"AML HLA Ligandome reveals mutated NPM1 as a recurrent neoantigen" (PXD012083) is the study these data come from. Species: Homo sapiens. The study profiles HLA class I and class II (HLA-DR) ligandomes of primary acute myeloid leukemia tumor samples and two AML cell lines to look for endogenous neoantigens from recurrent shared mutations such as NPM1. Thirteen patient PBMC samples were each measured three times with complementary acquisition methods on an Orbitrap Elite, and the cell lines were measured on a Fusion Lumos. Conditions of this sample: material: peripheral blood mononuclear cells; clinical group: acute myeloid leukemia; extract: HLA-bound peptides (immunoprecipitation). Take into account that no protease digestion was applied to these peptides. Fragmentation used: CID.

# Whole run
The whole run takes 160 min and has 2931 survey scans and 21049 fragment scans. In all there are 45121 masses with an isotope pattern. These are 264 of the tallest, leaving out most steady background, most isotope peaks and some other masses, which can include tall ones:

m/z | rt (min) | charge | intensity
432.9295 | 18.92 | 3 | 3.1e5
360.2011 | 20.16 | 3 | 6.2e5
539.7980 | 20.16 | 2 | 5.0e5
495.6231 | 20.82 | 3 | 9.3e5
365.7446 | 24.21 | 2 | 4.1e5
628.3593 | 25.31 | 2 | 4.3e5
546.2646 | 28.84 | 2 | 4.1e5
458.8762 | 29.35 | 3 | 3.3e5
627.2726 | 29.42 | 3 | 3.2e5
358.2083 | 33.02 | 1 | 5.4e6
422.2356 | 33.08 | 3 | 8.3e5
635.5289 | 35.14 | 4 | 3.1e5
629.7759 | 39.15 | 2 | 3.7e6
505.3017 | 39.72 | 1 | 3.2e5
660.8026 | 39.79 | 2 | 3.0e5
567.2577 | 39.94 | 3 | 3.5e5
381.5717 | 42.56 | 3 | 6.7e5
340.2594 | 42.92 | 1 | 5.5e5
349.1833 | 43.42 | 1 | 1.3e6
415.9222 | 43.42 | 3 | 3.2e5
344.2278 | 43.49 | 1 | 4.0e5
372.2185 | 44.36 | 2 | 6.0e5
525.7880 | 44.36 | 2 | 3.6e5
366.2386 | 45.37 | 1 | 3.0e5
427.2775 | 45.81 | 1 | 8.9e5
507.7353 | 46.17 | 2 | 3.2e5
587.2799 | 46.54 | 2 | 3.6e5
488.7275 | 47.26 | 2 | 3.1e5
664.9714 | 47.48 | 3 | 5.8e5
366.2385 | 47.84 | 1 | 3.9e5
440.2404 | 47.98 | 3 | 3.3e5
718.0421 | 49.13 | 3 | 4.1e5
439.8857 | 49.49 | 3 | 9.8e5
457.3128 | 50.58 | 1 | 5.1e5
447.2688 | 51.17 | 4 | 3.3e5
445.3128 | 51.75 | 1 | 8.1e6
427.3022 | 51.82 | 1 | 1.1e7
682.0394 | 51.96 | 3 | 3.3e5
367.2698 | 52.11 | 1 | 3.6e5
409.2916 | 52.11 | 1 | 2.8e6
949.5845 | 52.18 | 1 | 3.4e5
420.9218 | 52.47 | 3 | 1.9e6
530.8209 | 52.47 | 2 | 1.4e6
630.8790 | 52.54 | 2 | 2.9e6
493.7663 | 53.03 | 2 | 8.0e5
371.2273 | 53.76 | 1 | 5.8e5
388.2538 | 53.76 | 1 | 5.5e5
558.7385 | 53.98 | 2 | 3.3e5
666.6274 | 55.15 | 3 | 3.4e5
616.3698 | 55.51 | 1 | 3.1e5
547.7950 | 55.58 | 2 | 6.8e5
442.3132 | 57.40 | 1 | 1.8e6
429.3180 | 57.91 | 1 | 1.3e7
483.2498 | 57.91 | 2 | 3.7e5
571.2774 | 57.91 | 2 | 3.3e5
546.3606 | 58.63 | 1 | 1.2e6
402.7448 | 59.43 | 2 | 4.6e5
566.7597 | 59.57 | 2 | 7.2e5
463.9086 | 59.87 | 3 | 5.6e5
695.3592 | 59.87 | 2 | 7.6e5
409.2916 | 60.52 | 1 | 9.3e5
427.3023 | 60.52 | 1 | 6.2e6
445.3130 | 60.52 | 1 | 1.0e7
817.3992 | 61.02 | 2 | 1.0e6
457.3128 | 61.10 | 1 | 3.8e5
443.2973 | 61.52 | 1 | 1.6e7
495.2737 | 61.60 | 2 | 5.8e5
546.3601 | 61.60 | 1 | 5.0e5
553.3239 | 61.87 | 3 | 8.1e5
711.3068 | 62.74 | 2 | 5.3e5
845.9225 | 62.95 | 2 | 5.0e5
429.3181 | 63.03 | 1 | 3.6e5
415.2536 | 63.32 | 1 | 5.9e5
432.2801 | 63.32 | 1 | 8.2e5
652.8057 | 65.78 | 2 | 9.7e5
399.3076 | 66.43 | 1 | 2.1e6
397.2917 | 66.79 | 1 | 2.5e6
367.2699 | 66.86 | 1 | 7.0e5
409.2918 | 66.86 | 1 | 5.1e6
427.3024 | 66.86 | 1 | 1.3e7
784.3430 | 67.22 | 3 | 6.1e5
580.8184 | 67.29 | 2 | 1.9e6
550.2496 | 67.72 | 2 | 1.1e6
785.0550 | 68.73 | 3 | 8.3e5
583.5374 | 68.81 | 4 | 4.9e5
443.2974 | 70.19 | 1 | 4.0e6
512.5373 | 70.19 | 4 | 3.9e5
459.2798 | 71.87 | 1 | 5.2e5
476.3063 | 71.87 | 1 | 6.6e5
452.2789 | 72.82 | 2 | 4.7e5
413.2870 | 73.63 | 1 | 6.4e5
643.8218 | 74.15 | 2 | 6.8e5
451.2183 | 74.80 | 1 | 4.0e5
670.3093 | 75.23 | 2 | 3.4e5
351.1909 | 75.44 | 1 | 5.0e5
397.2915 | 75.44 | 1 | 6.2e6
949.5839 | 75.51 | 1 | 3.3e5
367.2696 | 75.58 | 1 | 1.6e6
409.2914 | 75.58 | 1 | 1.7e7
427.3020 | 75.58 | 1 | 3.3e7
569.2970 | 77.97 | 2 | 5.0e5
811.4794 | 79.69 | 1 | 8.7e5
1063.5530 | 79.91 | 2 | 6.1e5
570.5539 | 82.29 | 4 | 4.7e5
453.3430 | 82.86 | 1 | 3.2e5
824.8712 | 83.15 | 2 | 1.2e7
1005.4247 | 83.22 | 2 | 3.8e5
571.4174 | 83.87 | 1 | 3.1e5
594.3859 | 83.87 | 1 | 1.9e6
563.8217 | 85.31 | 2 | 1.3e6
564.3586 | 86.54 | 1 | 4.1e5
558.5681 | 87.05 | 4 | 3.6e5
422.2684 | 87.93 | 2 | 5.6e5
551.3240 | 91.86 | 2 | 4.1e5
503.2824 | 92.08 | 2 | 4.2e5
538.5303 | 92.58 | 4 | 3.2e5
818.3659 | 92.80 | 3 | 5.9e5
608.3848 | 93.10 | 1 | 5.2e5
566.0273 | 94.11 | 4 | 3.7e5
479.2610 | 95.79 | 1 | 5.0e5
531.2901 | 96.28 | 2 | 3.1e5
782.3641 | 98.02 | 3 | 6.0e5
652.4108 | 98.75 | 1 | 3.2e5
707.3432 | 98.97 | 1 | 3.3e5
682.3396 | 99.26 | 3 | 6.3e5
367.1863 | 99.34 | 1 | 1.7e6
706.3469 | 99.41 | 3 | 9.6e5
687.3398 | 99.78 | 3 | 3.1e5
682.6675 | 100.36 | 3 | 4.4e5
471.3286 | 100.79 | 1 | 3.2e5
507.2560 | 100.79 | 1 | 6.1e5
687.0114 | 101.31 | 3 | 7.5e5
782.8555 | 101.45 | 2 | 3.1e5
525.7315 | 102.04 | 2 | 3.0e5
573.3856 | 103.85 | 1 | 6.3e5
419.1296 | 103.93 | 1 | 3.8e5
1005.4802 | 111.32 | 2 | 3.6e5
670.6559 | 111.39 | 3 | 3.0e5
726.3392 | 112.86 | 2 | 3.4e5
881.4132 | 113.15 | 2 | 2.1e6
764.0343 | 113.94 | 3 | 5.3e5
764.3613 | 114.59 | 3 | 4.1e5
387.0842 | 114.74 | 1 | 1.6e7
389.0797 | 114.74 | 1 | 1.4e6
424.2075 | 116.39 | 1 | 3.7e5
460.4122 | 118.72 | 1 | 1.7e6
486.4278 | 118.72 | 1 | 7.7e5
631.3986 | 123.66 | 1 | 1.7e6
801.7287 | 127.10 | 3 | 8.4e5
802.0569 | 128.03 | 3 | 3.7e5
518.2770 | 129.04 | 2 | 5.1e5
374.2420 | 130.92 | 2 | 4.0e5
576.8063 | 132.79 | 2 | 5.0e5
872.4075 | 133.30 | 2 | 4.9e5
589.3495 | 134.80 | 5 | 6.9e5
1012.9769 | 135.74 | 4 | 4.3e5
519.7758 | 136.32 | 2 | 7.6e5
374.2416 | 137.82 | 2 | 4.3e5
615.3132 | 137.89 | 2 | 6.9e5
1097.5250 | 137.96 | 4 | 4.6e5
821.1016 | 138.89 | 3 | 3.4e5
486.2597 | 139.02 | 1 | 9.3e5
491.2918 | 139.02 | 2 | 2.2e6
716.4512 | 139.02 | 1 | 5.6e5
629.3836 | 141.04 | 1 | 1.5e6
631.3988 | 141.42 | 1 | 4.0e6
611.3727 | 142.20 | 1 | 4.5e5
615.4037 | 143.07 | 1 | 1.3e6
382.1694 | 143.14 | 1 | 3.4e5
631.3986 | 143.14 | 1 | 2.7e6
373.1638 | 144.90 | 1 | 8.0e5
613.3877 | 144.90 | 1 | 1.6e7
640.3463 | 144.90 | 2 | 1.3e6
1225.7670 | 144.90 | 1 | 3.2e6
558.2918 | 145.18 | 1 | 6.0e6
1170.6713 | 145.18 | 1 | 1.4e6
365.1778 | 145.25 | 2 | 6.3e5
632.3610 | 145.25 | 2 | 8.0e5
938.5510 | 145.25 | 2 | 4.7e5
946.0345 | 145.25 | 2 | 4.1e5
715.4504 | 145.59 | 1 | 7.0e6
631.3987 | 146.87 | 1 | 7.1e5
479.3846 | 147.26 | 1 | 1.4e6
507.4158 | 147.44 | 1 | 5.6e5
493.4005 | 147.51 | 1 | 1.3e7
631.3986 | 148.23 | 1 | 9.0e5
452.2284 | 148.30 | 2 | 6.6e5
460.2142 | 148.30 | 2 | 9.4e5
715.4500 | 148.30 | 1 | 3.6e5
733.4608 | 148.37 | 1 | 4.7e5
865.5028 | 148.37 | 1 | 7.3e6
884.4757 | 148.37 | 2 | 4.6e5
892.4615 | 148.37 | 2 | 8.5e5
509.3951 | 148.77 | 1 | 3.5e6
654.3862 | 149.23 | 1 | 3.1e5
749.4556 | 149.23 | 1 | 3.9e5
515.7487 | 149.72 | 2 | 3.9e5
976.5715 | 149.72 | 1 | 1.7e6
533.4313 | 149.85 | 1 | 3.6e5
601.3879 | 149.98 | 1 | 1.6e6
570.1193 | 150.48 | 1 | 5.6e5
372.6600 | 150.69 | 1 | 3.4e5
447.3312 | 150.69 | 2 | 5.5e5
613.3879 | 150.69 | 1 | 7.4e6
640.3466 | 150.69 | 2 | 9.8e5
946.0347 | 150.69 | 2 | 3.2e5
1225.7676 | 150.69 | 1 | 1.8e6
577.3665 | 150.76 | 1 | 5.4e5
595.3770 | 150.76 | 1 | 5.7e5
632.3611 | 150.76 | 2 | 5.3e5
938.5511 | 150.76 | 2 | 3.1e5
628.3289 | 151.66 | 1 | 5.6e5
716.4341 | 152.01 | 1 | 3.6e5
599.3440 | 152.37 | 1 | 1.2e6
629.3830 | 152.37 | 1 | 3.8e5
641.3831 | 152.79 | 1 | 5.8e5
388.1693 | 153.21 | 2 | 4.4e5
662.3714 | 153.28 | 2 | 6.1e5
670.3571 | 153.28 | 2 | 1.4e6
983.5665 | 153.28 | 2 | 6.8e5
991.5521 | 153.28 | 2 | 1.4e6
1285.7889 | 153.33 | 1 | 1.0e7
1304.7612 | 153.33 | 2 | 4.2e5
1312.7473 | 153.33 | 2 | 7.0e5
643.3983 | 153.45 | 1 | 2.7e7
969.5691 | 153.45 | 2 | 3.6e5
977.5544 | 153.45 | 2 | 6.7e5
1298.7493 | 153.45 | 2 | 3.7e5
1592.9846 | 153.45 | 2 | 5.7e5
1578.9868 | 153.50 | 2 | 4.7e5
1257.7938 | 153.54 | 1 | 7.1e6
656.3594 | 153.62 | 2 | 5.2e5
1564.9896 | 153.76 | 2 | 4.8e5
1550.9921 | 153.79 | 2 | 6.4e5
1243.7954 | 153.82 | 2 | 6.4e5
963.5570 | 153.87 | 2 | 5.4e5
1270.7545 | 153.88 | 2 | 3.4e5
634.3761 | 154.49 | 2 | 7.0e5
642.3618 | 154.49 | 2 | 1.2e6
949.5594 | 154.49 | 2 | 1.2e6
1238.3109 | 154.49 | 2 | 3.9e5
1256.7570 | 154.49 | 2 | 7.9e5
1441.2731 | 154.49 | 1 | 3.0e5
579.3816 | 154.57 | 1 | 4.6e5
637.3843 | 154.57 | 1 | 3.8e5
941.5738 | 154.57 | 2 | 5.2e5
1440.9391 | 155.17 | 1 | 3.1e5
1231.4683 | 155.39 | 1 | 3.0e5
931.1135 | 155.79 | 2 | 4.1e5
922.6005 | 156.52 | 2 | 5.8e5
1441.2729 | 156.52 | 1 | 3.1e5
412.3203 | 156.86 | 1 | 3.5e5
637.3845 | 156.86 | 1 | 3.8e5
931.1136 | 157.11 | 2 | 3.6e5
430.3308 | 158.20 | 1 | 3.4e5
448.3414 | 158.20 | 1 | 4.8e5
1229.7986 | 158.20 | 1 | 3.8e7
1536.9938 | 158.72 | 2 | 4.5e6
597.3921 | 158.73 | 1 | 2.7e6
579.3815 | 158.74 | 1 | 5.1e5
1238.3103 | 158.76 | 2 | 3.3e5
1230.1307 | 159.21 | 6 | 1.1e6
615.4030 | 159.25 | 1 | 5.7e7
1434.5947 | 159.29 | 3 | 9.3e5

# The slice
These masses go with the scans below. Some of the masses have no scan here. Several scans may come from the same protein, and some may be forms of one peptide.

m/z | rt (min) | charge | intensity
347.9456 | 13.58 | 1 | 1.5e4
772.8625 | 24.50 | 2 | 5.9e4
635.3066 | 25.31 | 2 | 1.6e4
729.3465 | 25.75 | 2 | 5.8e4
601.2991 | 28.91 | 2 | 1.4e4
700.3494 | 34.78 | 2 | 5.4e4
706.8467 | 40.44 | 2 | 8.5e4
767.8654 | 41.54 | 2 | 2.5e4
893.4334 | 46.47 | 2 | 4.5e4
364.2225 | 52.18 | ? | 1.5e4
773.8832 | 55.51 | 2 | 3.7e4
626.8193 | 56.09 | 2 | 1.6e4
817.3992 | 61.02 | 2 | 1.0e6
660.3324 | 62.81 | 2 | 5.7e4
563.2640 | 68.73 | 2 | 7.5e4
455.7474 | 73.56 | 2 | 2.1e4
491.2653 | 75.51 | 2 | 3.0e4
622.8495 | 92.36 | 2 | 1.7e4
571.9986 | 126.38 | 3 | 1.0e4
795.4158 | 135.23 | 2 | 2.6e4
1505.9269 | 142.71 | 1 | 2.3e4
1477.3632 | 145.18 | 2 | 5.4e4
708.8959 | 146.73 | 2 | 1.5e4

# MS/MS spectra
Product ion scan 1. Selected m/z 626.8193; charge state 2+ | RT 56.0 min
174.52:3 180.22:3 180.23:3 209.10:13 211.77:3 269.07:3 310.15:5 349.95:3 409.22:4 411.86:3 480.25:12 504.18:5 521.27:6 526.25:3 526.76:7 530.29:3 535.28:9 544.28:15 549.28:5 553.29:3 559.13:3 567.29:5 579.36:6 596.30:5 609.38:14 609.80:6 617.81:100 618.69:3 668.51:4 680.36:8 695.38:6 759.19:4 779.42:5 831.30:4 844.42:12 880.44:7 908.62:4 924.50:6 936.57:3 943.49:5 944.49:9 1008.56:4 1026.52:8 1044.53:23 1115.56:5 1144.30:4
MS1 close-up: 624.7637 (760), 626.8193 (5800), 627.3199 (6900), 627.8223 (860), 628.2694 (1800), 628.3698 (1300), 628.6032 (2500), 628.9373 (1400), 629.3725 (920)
Fragment matches: 844.42 y7, 943.49 y8 +V, 1044.53 y9 +T, 1115.56 y10 +A, 209.10 b2 +HA, 310.15 b3 +T, 409.22 b4 +V, 480.25 b5 +A, 567.29 b6 +S, 695.38 b7 +K, 924.50 b9 +TQ, 544.28 b10(2+) +Y, 1026.52 y9-H2O, 549.28 b6-H2O, 779.42 b8-NH3, 535.28 b10-H2O(2+), 617.81 p-H2O(2+), 521.27 internal KTQY
Plausible peptides: {"HATVASKTQYF": 0.99}

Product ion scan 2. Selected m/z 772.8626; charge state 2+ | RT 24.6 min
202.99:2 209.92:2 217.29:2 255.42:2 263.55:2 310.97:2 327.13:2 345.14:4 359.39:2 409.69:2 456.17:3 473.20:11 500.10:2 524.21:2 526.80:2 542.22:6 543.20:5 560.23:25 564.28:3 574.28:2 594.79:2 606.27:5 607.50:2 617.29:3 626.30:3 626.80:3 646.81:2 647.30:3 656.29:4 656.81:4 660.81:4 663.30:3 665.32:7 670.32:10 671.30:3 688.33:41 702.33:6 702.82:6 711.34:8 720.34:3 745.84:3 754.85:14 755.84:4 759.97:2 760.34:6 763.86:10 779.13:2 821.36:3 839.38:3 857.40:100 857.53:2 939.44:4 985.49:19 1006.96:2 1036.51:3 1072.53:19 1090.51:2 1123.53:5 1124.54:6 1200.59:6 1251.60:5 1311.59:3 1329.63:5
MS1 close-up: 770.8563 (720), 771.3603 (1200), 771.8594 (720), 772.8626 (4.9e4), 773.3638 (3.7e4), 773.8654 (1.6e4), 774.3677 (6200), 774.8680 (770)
Fragment matches: 606.27 y7, 663.30 y8 +G, 760.34 y9 +P, 857.40 y10 +P, 985.49 y11 +K, 1072.53 y12 +S, 1200.59 y13 +Q, 1329.63 y14 +E, 665.32 y14(2+), 345.14 b3 +SQE, 473.20 b4 +Q, 560.23 b5 +S, 688.33 b6 +K, 939.44 b9 +PPG, 1036.51 b10 +P, 1123.53 b11 +S, 1251.60 b13 +GA, 626.30 b13(2+), 720.34 b15(2+) +ST, 839.38 y10-H2O, 656.81 y14-NH3(2+), 327.13 b3-H2O, 456.17 b4-NH3, 542.22 b5-H2O, 543.20 b5-NH3, 670.32 b6-H2O, 671.30 b6-NH3, 617.29 b13-H2O(2+), 660.81 b14-H2O(2+), 711.34 b15-H2O(2+), 763.86 p-H2O(2+), 626.80 b13(2+) iso1, 1124.54 b11 iso1
Plausible peptides: {"SQEQSKPPGPSGASTS": 0.99}

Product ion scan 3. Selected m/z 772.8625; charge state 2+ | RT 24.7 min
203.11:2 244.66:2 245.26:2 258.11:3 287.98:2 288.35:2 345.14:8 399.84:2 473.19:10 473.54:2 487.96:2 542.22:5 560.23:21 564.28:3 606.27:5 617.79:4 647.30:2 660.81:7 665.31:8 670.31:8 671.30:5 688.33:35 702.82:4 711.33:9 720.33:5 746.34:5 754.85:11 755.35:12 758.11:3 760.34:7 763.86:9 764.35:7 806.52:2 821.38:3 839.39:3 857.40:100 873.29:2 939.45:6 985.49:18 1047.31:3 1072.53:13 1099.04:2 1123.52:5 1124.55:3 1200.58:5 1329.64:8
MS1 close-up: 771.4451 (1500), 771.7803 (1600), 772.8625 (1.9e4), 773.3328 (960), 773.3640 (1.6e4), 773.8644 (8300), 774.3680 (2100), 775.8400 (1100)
Same precursor as scan 2 and at about the same time. Recurring here: that scan's y7, y9, y10, y11, y12, y13, y14 and y14(2+).
Fragment matches: 606.27 y7, 760.34 y9 +PG, 857.40 y10 +P, 985.49 y11 +K, 1072.53 y12 +S, 1200.58 y13 +Q, 1329.64 y14 +E, 665.31 y14(2+), 345.14 b3 +SQE, 473.19 b4 +Q, 560.23 b5 +S, 688.33 b6 +K, 939.45 b9 +PPG, 1123.52 b11 +PS, 720.33 b15(2+), 839.39 y10-H2O, 542.22 b5-H2O, 670.31 b6-H2O, 671.30 b6-NH3, 617.79 b13-NH3(2+), 660.81 b14-H2O(2+), 711.33 b15-H2O(2+), 763.86 p-H2O(2+), 764.35 p-NH3(2+), 258.11 internal QE
Plausible peptides: {"SQEQSKPPGPSGASTS": 0.99}

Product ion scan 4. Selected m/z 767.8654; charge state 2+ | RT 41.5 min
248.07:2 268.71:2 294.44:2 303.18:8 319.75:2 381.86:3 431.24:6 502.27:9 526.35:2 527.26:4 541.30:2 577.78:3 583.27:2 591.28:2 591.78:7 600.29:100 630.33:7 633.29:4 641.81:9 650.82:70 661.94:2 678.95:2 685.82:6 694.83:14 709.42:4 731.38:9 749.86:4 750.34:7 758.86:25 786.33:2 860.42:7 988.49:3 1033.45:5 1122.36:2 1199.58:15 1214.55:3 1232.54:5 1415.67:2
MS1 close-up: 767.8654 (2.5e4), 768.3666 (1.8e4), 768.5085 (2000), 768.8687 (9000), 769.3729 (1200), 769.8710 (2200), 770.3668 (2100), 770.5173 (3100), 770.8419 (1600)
Fragment matches: 303.18 y2 +RQ, 431.24 y3 +Q, 502.27 y4 +A, 630.33 y5 +Q, 731.38 y6 +T, 860.42 y7 +E, 988.49 y8 +Q, 1199.58 y10 +PN, 600.29 y10(2+), 650.82 y11(2+) +T, 1033.45 b9, 1232.54 b11 +AQ, 694.83 b12(2+) +R, 591.28 y10-H2O(2+), 591.78 y10-NH3(2+), 641.81 y11-H2O(2+), 786.33 b7-H2O, 1214.55 b11-H2O, 685.82 b12-H2O(2+), 758.86 p-H2O(2+)
Plausible peptides: {"SFTPNQETQAQRQ": 0.99}

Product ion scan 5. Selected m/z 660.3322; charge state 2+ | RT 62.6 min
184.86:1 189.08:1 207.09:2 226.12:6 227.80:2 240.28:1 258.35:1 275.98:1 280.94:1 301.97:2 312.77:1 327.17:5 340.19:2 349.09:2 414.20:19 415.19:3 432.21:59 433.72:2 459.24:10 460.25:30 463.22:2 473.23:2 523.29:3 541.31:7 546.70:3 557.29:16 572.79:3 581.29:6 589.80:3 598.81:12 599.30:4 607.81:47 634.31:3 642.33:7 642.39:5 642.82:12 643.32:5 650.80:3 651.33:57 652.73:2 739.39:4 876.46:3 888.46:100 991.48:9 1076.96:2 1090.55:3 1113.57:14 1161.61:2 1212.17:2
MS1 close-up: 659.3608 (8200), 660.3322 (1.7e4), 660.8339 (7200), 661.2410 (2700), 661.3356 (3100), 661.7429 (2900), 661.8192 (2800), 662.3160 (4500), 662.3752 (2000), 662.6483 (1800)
Fragment matches: 207.09 y2 +TS, 432.21 y4 +PQ, 739.39 y7 +PPL, 876.46 y8 +H, 991.48 y9 +D, 1090.55 y10 +V, 888.46 b9, 1113.57 b11 +PQ, 557.29 b11(2+), 607.81 b12(2+) +T, 414.20 y4-H2O, 415.19 y4-NH3, 572.79 y11-NH3(2+), 598.81 b12-H2O(2+), 599.30 b12-NH3(2+), 651.33 p-H2O(2+), 327.17 internal PQT
Plausible peptides: {"SAAVDHPPLPQTS": 0.99}

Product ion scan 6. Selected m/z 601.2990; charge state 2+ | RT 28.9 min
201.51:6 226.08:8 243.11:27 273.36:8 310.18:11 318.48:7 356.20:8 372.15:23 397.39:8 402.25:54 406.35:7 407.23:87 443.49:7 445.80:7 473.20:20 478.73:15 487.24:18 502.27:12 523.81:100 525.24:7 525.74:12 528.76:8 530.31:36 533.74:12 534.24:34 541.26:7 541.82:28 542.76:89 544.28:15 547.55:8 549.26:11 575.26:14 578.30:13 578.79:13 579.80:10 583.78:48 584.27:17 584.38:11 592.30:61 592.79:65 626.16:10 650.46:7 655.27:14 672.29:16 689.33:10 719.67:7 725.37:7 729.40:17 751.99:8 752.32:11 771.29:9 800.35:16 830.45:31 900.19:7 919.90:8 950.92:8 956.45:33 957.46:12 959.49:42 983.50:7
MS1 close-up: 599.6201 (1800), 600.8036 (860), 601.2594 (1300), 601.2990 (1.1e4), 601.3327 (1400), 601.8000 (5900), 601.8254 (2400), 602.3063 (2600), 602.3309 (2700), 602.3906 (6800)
Fragment matches: 402.25 y3 +RQV, 530.31 y4 +Q, 729.40 y6 +QA, 830.45 y7 +T, 959.49 y8 +E, 544.28 y9(2+) +Q, 243.11 b2 +NQ, 372.15 b3 +E, 473.20 b4 +T, 672.29 b6 +QA, 800.35 b7 +Q, 956.45 b8 +R, 478.73 b8(2+), 542.76 b9(2+) +Q, 226.08 b2-NH3, 655.27 b6-NH3, 534.24 b9-NH3(2+), 592.30 p-H2O(2+), 592.79 p-NH3(2+), 356.20 internal AQR
Plausible peptides: {"NQETQAQRQV": 0.99}

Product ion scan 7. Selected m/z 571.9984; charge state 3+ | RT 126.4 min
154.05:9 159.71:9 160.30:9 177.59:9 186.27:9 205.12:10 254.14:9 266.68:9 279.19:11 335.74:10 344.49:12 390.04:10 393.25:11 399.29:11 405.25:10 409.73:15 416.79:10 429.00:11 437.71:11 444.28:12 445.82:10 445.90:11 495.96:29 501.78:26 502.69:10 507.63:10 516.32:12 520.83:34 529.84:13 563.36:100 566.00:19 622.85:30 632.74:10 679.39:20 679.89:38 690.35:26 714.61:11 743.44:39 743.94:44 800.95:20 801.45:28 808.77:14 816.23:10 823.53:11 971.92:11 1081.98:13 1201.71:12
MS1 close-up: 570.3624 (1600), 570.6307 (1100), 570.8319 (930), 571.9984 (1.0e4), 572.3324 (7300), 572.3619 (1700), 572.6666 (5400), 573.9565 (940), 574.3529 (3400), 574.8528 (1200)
Fragment matches: 444.28 y4, 690.35 y6 +DM, 409.73 y7(2+) +K, 501.78 y9(2+) +LA, 622.85 y11(2+) +IE, 679.39 y12(2+) +L, 743.44 y13(2+) +K, 495.96 y13(3+), 800.95 y14(2+) +D, 566.00 p-H2O(3+), 743.94 y13(2+) iso1
Plausible peptides: {"LDKLIELAKDMPSLK": 0.99}

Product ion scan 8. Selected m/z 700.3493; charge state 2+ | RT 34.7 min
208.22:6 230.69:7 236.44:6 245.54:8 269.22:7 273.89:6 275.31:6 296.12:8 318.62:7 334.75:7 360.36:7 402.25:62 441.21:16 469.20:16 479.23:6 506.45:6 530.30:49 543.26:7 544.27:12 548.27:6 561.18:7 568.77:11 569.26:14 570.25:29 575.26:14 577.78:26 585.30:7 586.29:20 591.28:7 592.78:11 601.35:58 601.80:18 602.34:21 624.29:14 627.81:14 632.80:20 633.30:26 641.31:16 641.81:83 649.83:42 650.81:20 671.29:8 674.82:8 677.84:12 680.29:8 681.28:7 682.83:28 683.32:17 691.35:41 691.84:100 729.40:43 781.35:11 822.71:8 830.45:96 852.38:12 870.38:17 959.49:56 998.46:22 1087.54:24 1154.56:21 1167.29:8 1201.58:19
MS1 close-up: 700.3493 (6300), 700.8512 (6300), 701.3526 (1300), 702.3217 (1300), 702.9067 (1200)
Against scan 6, this peptide measures about 198.10 Da heavier. Recurring here: scan 6's y3, y4, y6, y7, y8 and y9(2+). Moved by the same mass: that scan's b2 to 441.21 (b4 here), b3 to 570.25 (b5 here), b4 to 671.29 (b6 here), b6 to 870.38 (b8 here), b7 to 998.46 (b9 here).
Fragment matches: 402.25 y3 +RQV, 530.30 y4 +Q, 601.35 y5 +A, 729.40 y6 +Q, 830.45 y7 +T, 959.49 y8 +E, 1087.54 y9 +Q, 544.27 y9(2+), 1201.58 y10 +N, 649.83 y11(2+) +P, 441.21 b4, 570.25 b5 +E, 671.29 b6 +T, 870.38 b8 +QA, 998.46 b9 +Q, 1154.56 b10 +R, 577.78 b10(2+), 641.81 b11(2+) +Q, 592.78 y10-NH3(2+), 641.31 y11-NH3(2+), 296.12 b3-NH3, 781.35 b7-H2O, 852.38 b8-H2O, 568.77 b10-H2O(2+), 569.26 b10-NH3(2+), 632.80 b11-H2O(2+), 633.30 b11-NH3(2+), 691.35 p-H2O(2+), 691.84 p-NH3(2+), 469.20 internal PNQE
Plausible peptides: {"TPNQETQAQRQV": 0.99}

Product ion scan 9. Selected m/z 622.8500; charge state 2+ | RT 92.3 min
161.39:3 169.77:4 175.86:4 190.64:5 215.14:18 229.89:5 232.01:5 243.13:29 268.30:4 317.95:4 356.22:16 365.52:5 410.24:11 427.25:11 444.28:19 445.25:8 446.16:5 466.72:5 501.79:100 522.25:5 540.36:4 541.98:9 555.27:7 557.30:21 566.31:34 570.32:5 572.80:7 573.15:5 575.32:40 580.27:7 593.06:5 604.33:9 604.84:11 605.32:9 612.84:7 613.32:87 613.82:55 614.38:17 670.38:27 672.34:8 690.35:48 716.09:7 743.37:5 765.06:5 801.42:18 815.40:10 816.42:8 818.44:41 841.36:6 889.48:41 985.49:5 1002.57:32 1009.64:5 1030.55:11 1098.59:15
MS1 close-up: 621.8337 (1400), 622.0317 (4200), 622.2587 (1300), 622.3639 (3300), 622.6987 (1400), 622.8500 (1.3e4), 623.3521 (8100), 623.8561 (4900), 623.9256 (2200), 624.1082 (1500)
Against scan 7, this peptide measures about 469.29 Da lighter. Shared peaks include scan 7's y4, y6 and y9(2+). Moved by the same mass, divided by the ion's charge: that scan's y14(2+) to 566.31 (y10(2+) here).
Fragment matches: 444.28 y4, 575.32 y5 +M, 690.35 y6 +D, 818.44 y7 +K, 889.48 y8 +A, 445.25 y8(2+), 1002.57 y9 +L, 501.79 y9(2+), 566.31 y10(2+) +E, 243.13 b2 +IE, 356.22 b3 +L, 427.25 b4 +A, 670.38 b6 +KD, 801.42 b7 +M, 985.49 b9 +PS, 1098.59 b10 +L, 557.30 y5-H2O, 672.34 y6-H2O, 215.14 a2
Plausible peptides: {"IELAKDMPSLK": 0.99}

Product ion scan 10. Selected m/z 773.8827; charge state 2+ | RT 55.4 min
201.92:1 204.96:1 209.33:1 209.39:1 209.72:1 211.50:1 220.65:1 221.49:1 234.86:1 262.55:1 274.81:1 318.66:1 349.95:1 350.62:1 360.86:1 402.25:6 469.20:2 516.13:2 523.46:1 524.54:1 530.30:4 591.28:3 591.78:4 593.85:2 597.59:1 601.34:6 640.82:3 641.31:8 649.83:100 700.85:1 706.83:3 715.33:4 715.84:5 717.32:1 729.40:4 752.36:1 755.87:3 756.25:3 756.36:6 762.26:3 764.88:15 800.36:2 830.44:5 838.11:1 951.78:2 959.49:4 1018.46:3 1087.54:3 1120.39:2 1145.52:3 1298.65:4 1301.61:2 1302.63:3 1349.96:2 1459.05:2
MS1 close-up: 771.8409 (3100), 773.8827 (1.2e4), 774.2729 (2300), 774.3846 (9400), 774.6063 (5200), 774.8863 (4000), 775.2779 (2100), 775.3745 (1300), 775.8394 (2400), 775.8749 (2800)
Relative to scan 8, the neutral mass is about 147.07 Da heavier. Shared peaks include that scan's y3, y4, y5, y6, y7, y8, y9 and y11(2+). Shifted by that mass, divided by the ion's charge: that scan's b5 to 717.32 (b6 here), b9 to 1145.52 (b10 here), b10 to 1301.61 (b11 here), b11(2+) to 715.33 (b12(2+) here).
Fragment matches: 402.25 y3 +RQV, 530.30 y4 +Q, 601.34 y5 +A, 729.40 y6 +Q, 830.44 y7 +T, 959.49 y8 +E, 1087.54 y9 +Q, 1298.65 y11 +PN, 649.83 y11(2+), 717.32 b6, 1145.52 b10, 1301.61 b11 +R, 715.33 b12(2+) +Q, 640.82 y11-H2O(2+), 641.31 y11-NH3(2+), 800.36 b7-H2O, 706.83 b12-NH3(2+), 764.88 p-H2O(2+), 715.84 b12(2+) iso1
Plausible peptides: {"FTPNQETQAQRQV": 0.99}

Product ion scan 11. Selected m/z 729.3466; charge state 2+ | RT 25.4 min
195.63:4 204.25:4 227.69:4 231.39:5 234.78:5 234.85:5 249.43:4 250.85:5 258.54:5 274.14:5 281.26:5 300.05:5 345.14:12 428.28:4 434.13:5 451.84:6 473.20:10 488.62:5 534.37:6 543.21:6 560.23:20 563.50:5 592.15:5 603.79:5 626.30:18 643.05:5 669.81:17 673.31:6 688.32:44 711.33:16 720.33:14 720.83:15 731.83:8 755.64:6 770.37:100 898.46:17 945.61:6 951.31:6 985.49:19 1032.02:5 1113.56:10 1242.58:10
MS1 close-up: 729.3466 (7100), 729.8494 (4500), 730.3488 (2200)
Compared with scan 3, this peptide measures about 87.03 Da lighter. Recurring here: scan 3's b3, b4, b5 and b6. Shifted by that mass: that scan's y9 to 673.31 (y8 here), y10 to 770.37 (y9 here), y11 to 898.46 (y10 here), y12 to 985.49 (y11 here), y13 to 1113.56 (y12 here).
Fragment matches: 673.31 y8, 770.37 y9 +P, 898.46 y10 +K, 985.49 y11 +S, 1113.56 y12 +Q, 1242.58 y13 +E, 345.14 b3 +SQE, 473.20 b4 +Q, 560.23 b5 +S, 688.32 b6 +K, 626.30 b13(2+), 669.81 b14(2+) +S, 720.33 p-H2O(2+), 720.83 p-NH3(2+)
Plausible peptides: {"SQEQSKPPGPSGAST": 0.99}

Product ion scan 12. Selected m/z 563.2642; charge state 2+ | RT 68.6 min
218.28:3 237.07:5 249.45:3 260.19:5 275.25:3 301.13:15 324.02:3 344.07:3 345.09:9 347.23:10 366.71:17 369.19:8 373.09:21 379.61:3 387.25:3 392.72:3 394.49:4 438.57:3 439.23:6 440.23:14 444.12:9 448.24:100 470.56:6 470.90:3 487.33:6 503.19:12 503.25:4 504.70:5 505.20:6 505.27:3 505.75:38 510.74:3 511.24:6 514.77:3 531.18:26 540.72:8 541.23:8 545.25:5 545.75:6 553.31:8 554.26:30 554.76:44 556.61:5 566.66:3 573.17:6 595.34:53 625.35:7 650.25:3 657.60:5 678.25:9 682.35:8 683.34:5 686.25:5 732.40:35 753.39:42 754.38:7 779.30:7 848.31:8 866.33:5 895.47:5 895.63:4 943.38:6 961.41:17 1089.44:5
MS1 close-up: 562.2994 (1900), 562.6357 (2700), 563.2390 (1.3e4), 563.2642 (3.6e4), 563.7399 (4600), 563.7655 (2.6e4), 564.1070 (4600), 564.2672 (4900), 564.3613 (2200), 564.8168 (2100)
Fragment matches: 260.19 y2 +IK, 347.23 y3 +S, 595.34 y5 +FT, 732.40 y6 +H, 366.71 y6(2+), 895.47 y7 +Y, 448.24 y7(2+), 505.75 y8(2+) +D, 531.18 b4, 678.25 b5 +F, 779.30 b6 +T, 866.33 b7 +S, 439.23 y7-H2O(2+), 848.31 b7-H2O, 961.41 b8-H2O, 503.19 a4, 650.25 a5, 554.26 p-H2O(2+), 554.76 p-NH3(2+), 301.13 internal YH
Plausible peptides: {"DDYHFTSIK": 0.99}

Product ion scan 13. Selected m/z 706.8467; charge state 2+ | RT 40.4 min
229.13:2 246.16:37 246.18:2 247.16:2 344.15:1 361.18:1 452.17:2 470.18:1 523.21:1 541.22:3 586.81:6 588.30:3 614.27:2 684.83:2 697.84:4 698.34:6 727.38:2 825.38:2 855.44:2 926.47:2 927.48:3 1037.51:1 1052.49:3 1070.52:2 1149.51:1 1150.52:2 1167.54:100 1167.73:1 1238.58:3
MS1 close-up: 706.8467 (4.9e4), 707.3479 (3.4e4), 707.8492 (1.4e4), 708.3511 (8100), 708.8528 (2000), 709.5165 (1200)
Fragment matches: 246.16 y2 +AR, 361.18 y3 +D, 588.30 y5 +QV, 586.81 y10(2+), 470.18 b4, 541.22 b5 +A, 825.38 b7 +QR, 1052.49 b9 +QV, 1167.54 b10 +D, 1238.58 b11 +A, 229.13 y2-NH3, 344.15 y3-NH3, 727.38 y6-NH3, 855.44 y7-NH3, 926.47 y8-NH3, 452.17 b4-H2O, 523.21 b5-H2O, 1149.51 b10-H2O, 1150.52 b10-NH3, 697.84 p-H2O(2+), 698.34 p-NH3(2+)
Plausible peptides: {"[Gln->pyro-Glu]-QETQAQRQVDAR": 0.99}

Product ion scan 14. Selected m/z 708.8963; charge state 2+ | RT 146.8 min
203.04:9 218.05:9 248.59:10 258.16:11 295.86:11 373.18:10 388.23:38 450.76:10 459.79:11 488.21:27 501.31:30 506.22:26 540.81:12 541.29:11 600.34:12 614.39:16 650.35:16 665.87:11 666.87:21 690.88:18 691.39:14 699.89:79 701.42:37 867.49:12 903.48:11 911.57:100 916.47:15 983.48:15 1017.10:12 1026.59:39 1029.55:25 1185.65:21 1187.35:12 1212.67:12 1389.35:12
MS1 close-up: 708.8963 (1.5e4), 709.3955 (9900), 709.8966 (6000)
Fragment matches: 388.23 y3 +RNV, 501.31 y4 +L, 614.39 y5 +L, 701.42 y6 +S, 911.57 y8 +PL, 1026.59 y9 +D, 506.22 b5, 916.47 b9, 1029.55 b10 +L, 1185.65 b11 +R, 650.35 b12(2+) +N, 540.81 y10-NH3(2+), 373.18 b4-H2O, 488.21 b5-H2O, 699.89 p-H2O(2+)
Plausible peptides: {"AFTADPLSLLRNV": 0.99}

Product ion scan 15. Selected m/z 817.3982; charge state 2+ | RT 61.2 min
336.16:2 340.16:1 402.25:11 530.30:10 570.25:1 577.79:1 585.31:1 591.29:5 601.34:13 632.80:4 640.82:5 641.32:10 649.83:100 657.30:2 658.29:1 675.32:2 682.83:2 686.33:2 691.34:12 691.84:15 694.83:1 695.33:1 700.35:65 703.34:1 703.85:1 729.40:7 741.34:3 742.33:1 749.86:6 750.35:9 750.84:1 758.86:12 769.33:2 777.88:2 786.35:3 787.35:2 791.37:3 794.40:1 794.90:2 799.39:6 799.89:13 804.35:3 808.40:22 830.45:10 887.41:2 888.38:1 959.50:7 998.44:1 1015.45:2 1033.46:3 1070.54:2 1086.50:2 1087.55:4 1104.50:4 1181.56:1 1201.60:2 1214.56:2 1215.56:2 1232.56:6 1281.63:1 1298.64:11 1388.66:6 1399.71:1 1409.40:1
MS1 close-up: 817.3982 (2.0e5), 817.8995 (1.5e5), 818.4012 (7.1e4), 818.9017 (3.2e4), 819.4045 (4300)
Against scan 10, this peptide measures about 87.03 Da heavier. Shared peaks include that scan's y4, y5, y6, y7, y8, y9, y11 and y11(2+). Shifted by that mass, divided by the ion's charge: scan 10's b6 to 804.35 (b7 here), b10 to 1232.56 (b11 here), b11 to 1388.66 (b12 here), b12(2+) to 758.86 (b13(2+) here).
Fragment matches: 402.25 y3 +RQV, 530.30 y4 +Q, 601.34 y5 +A, 729.40 y6 +Q, 830.45 y7 +T, 959.50 y8 +E, 1087.55 y9 +Q, 1201.60 y10 +N, 1298.64 y11 +P, 649.83 y11(2+), 700.35 y12(2+) +T, 336.16 b3 +SFT, 675.32 b6 +PNQ, 804.35 b7 +E, 1033.46 b9 +TQ, 1104.50 b10 +A, 1232.56 b11 +Q, 1388.66 b12 +R, 694.83 b12(2+), 758.86 b13(2+) +Q, 1281.63 y11-NH3, 640.82 y11-H2O(2+), 641.32 y11-NH3(2+), 691.34 y12-H2O(2+), 691.84 y12-NH3(2+), 657.30 b6-H2O, 658.29 b6-NH3, 786.35 b7-H2O, 888.38 b8-NH3, 1015.45 b9-H2O, 1086.50 b10-H2O, 1214.56 b11-H2O, 749.86 b13-H2O(2+), 750.35 b13-NH3(2+), 808.40 p-H2O(2+), 340.16 internal PNQ, 570.25 internal PNQET, 695.33 b12(2+) iso1, 1215.56 b11-H2O iso1
Plausible peptides: {"SFTPNQETQAQRQV": 0.99}

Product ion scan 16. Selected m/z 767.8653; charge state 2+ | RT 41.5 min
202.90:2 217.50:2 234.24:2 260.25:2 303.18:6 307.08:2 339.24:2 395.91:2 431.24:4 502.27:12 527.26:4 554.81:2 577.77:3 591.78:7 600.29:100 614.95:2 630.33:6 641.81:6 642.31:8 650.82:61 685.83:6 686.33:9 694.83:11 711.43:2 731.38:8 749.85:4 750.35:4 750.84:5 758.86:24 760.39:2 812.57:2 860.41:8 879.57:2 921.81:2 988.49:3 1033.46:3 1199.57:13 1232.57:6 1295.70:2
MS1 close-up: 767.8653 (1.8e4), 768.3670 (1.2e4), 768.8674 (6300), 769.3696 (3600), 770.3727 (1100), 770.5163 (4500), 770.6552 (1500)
Same precursor as scan 4 and at about the same time. The peaks in common include scan 4's y4, y5, y6, y7, y8, y10, y10(2+) and y11(2+).
Fragment matches: 303.18 y2 +RQ, 431.24 y3 +Q, 502.27 y4 +A, 630.33 y5 +Q, 731.38 y6 +T, 860.41 y7 +E, 988.49 y8 +Q, 1199.57 y10 +PN, 600.29 y10(2+), 650.82 y11(2+) +T, 1033.46 b9, 1232.57 b11 +AQ, 694.83 b12(2+) +R, 591.78 y10-NH3(2+), 641.81 y11-H2O(2+), 642.31 y11-NH3(2+), 685.83 b12-H2O(2+), 686.33 b12-NH3(2+), 758.86 p-H2O(2+)
Plausible peptides: {"SFTPNQETQAQRQ": 0.99}

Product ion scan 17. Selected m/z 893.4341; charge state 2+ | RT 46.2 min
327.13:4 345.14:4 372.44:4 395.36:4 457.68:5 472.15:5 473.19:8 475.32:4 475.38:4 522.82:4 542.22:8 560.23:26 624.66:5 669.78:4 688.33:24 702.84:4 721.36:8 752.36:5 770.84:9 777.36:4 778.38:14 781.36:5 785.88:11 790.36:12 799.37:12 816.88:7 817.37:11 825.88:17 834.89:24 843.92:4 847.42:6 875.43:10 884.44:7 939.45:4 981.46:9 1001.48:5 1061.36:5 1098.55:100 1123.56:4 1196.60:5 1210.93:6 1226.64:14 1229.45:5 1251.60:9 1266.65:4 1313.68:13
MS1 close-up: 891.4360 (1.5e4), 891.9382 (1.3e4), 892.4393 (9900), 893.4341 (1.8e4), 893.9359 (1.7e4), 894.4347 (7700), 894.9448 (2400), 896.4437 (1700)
Against scan 2, this peptide measures about 241.14 Da heavier. Shared peaks include that scan's b3, b4, b5, b6, b9 and b13. Shifted by that mass: scan 2's y7 to 847.42 (y10 here), y9 to 1001.48 (y12 here), y10 to 1098.55 (y13 here), y11 to 1226.64 (y14 here), y12 to 1313.68 (y15 here).
Fragment matches: 847.42 y10, 1001.48 y12 +PG, 1098.55 y13 +P, 1226.64 y14 +K, 1313.68 y15 +S, 721.36 y16(2+) +Q, 785.88 y17(2+) +E, 345.14 b3 +SQE, 473.19 b4 +Q, 560.23 b5 +S, 688.33 b6 +K, 939.45 b9 +PPG, 1123.56 b11 +PS, 1251.60 b13 +GA, 799.37 b17(2+), 834.89 b18(2+) +A, 327.13 b3-H2O, 542.22 b5-H2O, 790.36 b17-H2O(2+), 825.88 b18-H2O(2+), 884.44 p-H2O(2+)
Plausible peptides: {"SQEQSKPPGPSGASTSAAV": 0.99}

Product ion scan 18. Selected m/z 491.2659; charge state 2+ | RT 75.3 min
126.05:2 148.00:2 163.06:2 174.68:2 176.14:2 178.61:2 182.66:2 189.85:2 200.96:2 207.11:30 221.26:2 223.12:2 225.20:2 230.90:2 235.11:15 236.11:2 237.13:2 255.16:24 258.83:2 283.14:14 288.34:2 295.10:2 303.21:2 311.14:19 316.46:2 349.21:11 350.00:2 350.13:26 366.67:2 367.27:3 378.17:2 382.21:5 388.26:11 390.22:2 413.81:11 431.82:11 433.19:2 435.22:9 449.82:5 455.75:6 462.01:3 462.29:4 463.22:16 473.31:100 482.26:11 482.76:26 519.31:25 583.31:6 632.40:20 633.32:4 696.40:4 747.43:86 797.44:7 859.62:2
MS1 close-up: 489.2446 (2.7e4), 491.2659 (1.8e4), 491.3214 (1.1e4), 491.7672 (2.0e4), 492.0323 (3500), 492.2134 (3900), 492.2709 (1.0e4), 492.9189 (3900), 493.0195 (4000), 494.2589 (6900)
Fragment matches: 349.21 y3 +TTK, 462.29 y4 +L, 519.31 y5 +G, 632.40 y6 +L, 747.43 y7 +D, 455.75 y8(2+) +Y, 235.11 b2 +AY, 350.13 b3 +D, 463.22 b4 +L, 633.32 b6 +GL, 435.22 a4, 482.26 p-H2O(2+)
Plausible peptides: {"AYDLGLTTK": 0.99}

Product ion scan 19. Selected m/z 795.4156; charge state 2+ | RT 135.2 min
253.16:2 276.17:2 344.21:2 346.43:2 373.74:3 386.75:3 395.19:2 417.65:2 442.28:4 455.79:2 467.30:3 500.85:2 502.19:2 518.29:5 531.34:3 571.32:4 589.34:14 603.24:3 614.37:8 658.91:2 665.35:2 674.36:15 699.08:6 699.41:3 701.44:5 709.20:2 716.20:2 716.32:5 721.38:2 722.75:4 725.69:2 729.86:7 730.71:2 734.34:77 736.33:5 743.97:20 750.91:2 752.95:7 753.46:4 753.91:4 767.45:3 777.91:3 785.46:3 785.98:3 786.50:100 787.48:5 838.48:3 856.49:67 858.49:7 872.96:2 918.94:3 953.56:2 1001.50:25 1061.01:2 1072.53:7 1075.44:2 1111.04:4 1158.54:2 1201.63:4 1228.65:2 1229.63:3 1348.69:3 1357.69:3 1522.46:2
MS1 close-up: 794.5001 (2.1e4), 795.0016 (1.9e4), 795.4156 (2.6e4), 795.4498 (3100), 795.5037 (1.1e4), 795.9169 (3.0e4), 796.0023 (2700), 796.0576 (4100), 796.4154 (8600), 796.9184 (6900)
Fragment matches: 734.34 y7, 1001.50 y10 +PGI, 1072.53 y11 +A, 674.36 y13(2+) +FK, 518.29 b4, 589.34 b5 +A, 856.49 b8 +PGI, 1228.65 b12, 1357.69 b13 +E, 729.86 b14(2+) +T, 716.32 y7-H2O, 665.35 y13-H2O(2+), 571.32 b5-H2O, 838.48 b8-H2O, 276.17 internal FK, 603.24 internal PSGMET
Plausible peptides: {"LEFKAPGIPSGMETL": 0.99}

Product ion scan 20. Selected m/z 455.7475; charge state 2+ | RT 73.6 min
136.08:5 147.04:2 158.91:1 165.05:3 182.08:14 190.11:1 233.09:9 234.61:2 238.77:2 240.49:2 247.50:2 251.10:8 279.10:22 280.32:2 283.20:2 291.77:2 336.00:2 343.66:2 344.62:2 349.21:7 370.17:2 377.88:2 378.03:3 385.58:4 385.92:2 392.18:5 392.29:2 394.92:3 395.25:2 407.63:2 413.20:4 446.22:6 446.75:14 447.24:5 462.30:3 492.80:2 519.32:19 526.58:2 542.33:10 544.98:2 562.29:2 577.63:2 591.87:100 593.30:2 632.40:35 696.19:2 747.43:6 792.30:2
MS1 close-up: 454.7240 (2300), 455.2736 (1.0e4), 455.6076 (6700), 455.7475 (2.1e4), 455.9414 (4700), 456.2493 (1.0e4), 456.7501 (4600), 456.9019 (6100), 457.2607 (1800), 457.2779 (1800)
Compared with scan 18, the neutral mass is about 71.04 Da lighter. The peaks in common include that scan's y3, y4, y5, y6 and y7. Shifted by that mass: scan 18's b3 to 279.10 (b2 here), b4 to 392.18 (b3 here), b6 to 562.29 (b5 here).
Fragment matches: 349.21 y3 +TTK, 462.30 y4 +L, 519.32 y5 +G, 632.40 y6 +L, 747.43 y7 +D, 279.10 b2 +YD, 392.18 b3 +L, 562.29 b5 +GL, 251.10 a2, 446.75 p-H2O(2+), 447.24 p-NH3(2+), 136.08 imm(Y)
Plausible peptides: {"YDLGLTTK": 0.99}

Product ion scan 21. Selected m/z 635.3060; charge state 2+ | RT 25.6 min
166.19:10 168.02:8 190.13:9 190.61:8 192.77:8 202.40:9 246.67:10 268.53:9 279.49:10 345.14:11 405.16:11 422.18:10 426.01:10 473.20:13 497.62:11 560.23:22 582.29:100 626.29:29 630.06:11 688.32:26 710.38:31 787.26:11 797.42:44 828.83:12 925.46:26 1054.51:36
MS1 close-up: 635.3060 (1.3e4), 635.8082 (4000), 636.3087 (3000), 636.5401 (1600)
Relative to scan 11, the neutral mass is about 188.08 Da lighter. Recurring here: scan 11's b3, b4, b5 and b6. Shifted by that mass: that scan's y9 to 582.29 (y7 here), y10 to 710.38 (y8 here), y11 to 797.42 (y9 here), y12 to 925.46 (y10 here), y13 to 1054.51 (y11 here).
Fragment matches: 582.29 y7, 710.38 y8 +K, 797.42 y9 +S, 925.46 y10 +Q, 1054.51 y11 +E, 345.14 b3 +SQE, 473.20 b4 +Q, 560.23 b5 +S, 688.32 b6 +K, 626.29 p-H2O(2+)
Plausible peptides: {"SQEQSKPPGPSGA": 0.90}

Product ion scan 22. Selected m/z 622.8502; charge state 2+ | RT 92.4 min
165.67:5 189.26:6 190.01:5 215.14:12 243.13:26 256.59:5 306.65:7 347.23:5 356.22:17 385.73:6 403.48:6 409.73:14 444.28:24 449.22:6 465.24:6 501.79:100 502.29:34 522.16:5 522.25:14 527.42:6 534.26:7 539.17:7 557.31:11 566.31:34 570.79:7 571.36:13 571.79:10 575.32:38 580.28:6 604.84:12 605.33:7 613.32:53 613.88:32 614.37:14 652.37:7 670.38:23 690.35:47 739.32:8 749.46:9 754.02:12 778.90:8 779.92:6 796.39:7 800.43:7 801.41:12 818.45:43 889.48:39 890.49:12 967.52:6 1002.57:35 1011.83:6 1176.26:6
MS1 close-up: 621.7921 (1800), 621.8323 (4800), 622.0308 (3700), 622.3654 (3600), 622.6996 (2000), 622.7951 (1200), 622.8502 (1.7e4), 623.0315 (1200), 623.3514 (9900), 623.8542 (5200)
Same precursor as scan 9 and at about the same time. Recurring here: scan 9's y4, y5, y6, y7, y8, y9, y9(2+) and y10(2+).
Fragment matches: 347.23 y3 +SLK, 444.28 y4 +P, 575.32 y5 +M, 690.35 y6 +D, 818.45 y7 +K, 409.73 y7(2+), 889.48 y8 +A, 1002.57 y9 +L, 501.79 y9(2+), 566.31 y10(2+) +E, 243.13 b2 +IE, 356.22 b3 +L, 670.38 b6 +AKD, 801.41 b7 +M, 557.31 y5-H2O, 800.43 y7-H2O, 652.37 b6-H2O, 215.14 a2
Plausible peptides: {"IELAKDMPSLK": 0.99}

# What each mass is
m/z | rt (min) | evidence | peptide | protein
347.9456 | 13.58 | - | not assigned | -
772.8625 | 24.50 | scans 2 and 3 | SQEQSKPPGPSGASTS | MNDA
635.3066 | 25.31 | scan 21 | SQEQSKPPGPSGA | MNDA
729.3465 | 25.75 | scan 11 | SQEQSKPPGPSGAST | MNDA
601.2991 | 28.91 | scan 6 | NQETQAQRQV | MNDA
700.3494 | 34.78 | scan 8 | TPNQETQAQRQV | MNDA
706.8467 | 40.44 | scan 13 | [Gln->pyro-Glu]-QETQAQRQVDAR | MNDA
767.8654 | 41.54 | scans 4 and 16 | SFTPNQETQAQRQ | MNDA
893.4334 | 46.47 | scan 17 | SQEQSKPPGPSGASTSAAV | MNDA
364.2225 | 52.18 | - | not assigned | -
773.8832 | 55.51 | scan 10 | FTPNQETQAQRQV | MNDA
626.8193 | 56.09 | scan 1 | HATVASKTQYF | MNDA
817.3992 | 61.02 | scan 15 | SFTPNQETQAQRQV | MNDA
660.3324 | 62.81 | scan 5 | SAAVDHPPLPQTS | MNDA
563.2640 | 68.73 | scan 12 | DDYHFTSIK | MNDA
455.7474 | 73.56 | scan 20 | YDLGLTTK | MNDA
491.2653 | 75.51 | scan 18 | AYDLGLTTK | MNDA
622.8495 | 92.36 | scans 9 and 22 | IELAKDMPSLK | MNDA
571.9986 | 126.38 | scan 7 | LDKLIELAKDMPSLK | MNDA
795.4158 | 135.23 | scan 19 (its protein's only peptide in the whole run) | LEFKAPGIPSGMETL | SULT1A1 (rests on one peptide)
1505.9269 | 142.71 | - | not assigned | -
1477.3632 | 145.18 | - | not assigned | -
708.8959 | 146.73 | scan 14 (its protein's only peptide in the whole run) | AFTADPLSLLRNV | ARAP1 (rests on one peptide)

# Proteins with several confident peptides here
- Scans 1, 2, 3, 4, 5, 6, 7, 8, 9, 10, 11, 12, 13, 15, 16, 17, 18, 20, 21 and 22: 17 peptides of Myeloid cell nuclear differentiation antigen (MNDA, P41218). These scans cover residues 18-26, 30-38, 62-76, 152-179, 187-203 and 237-247 of its 407 residues.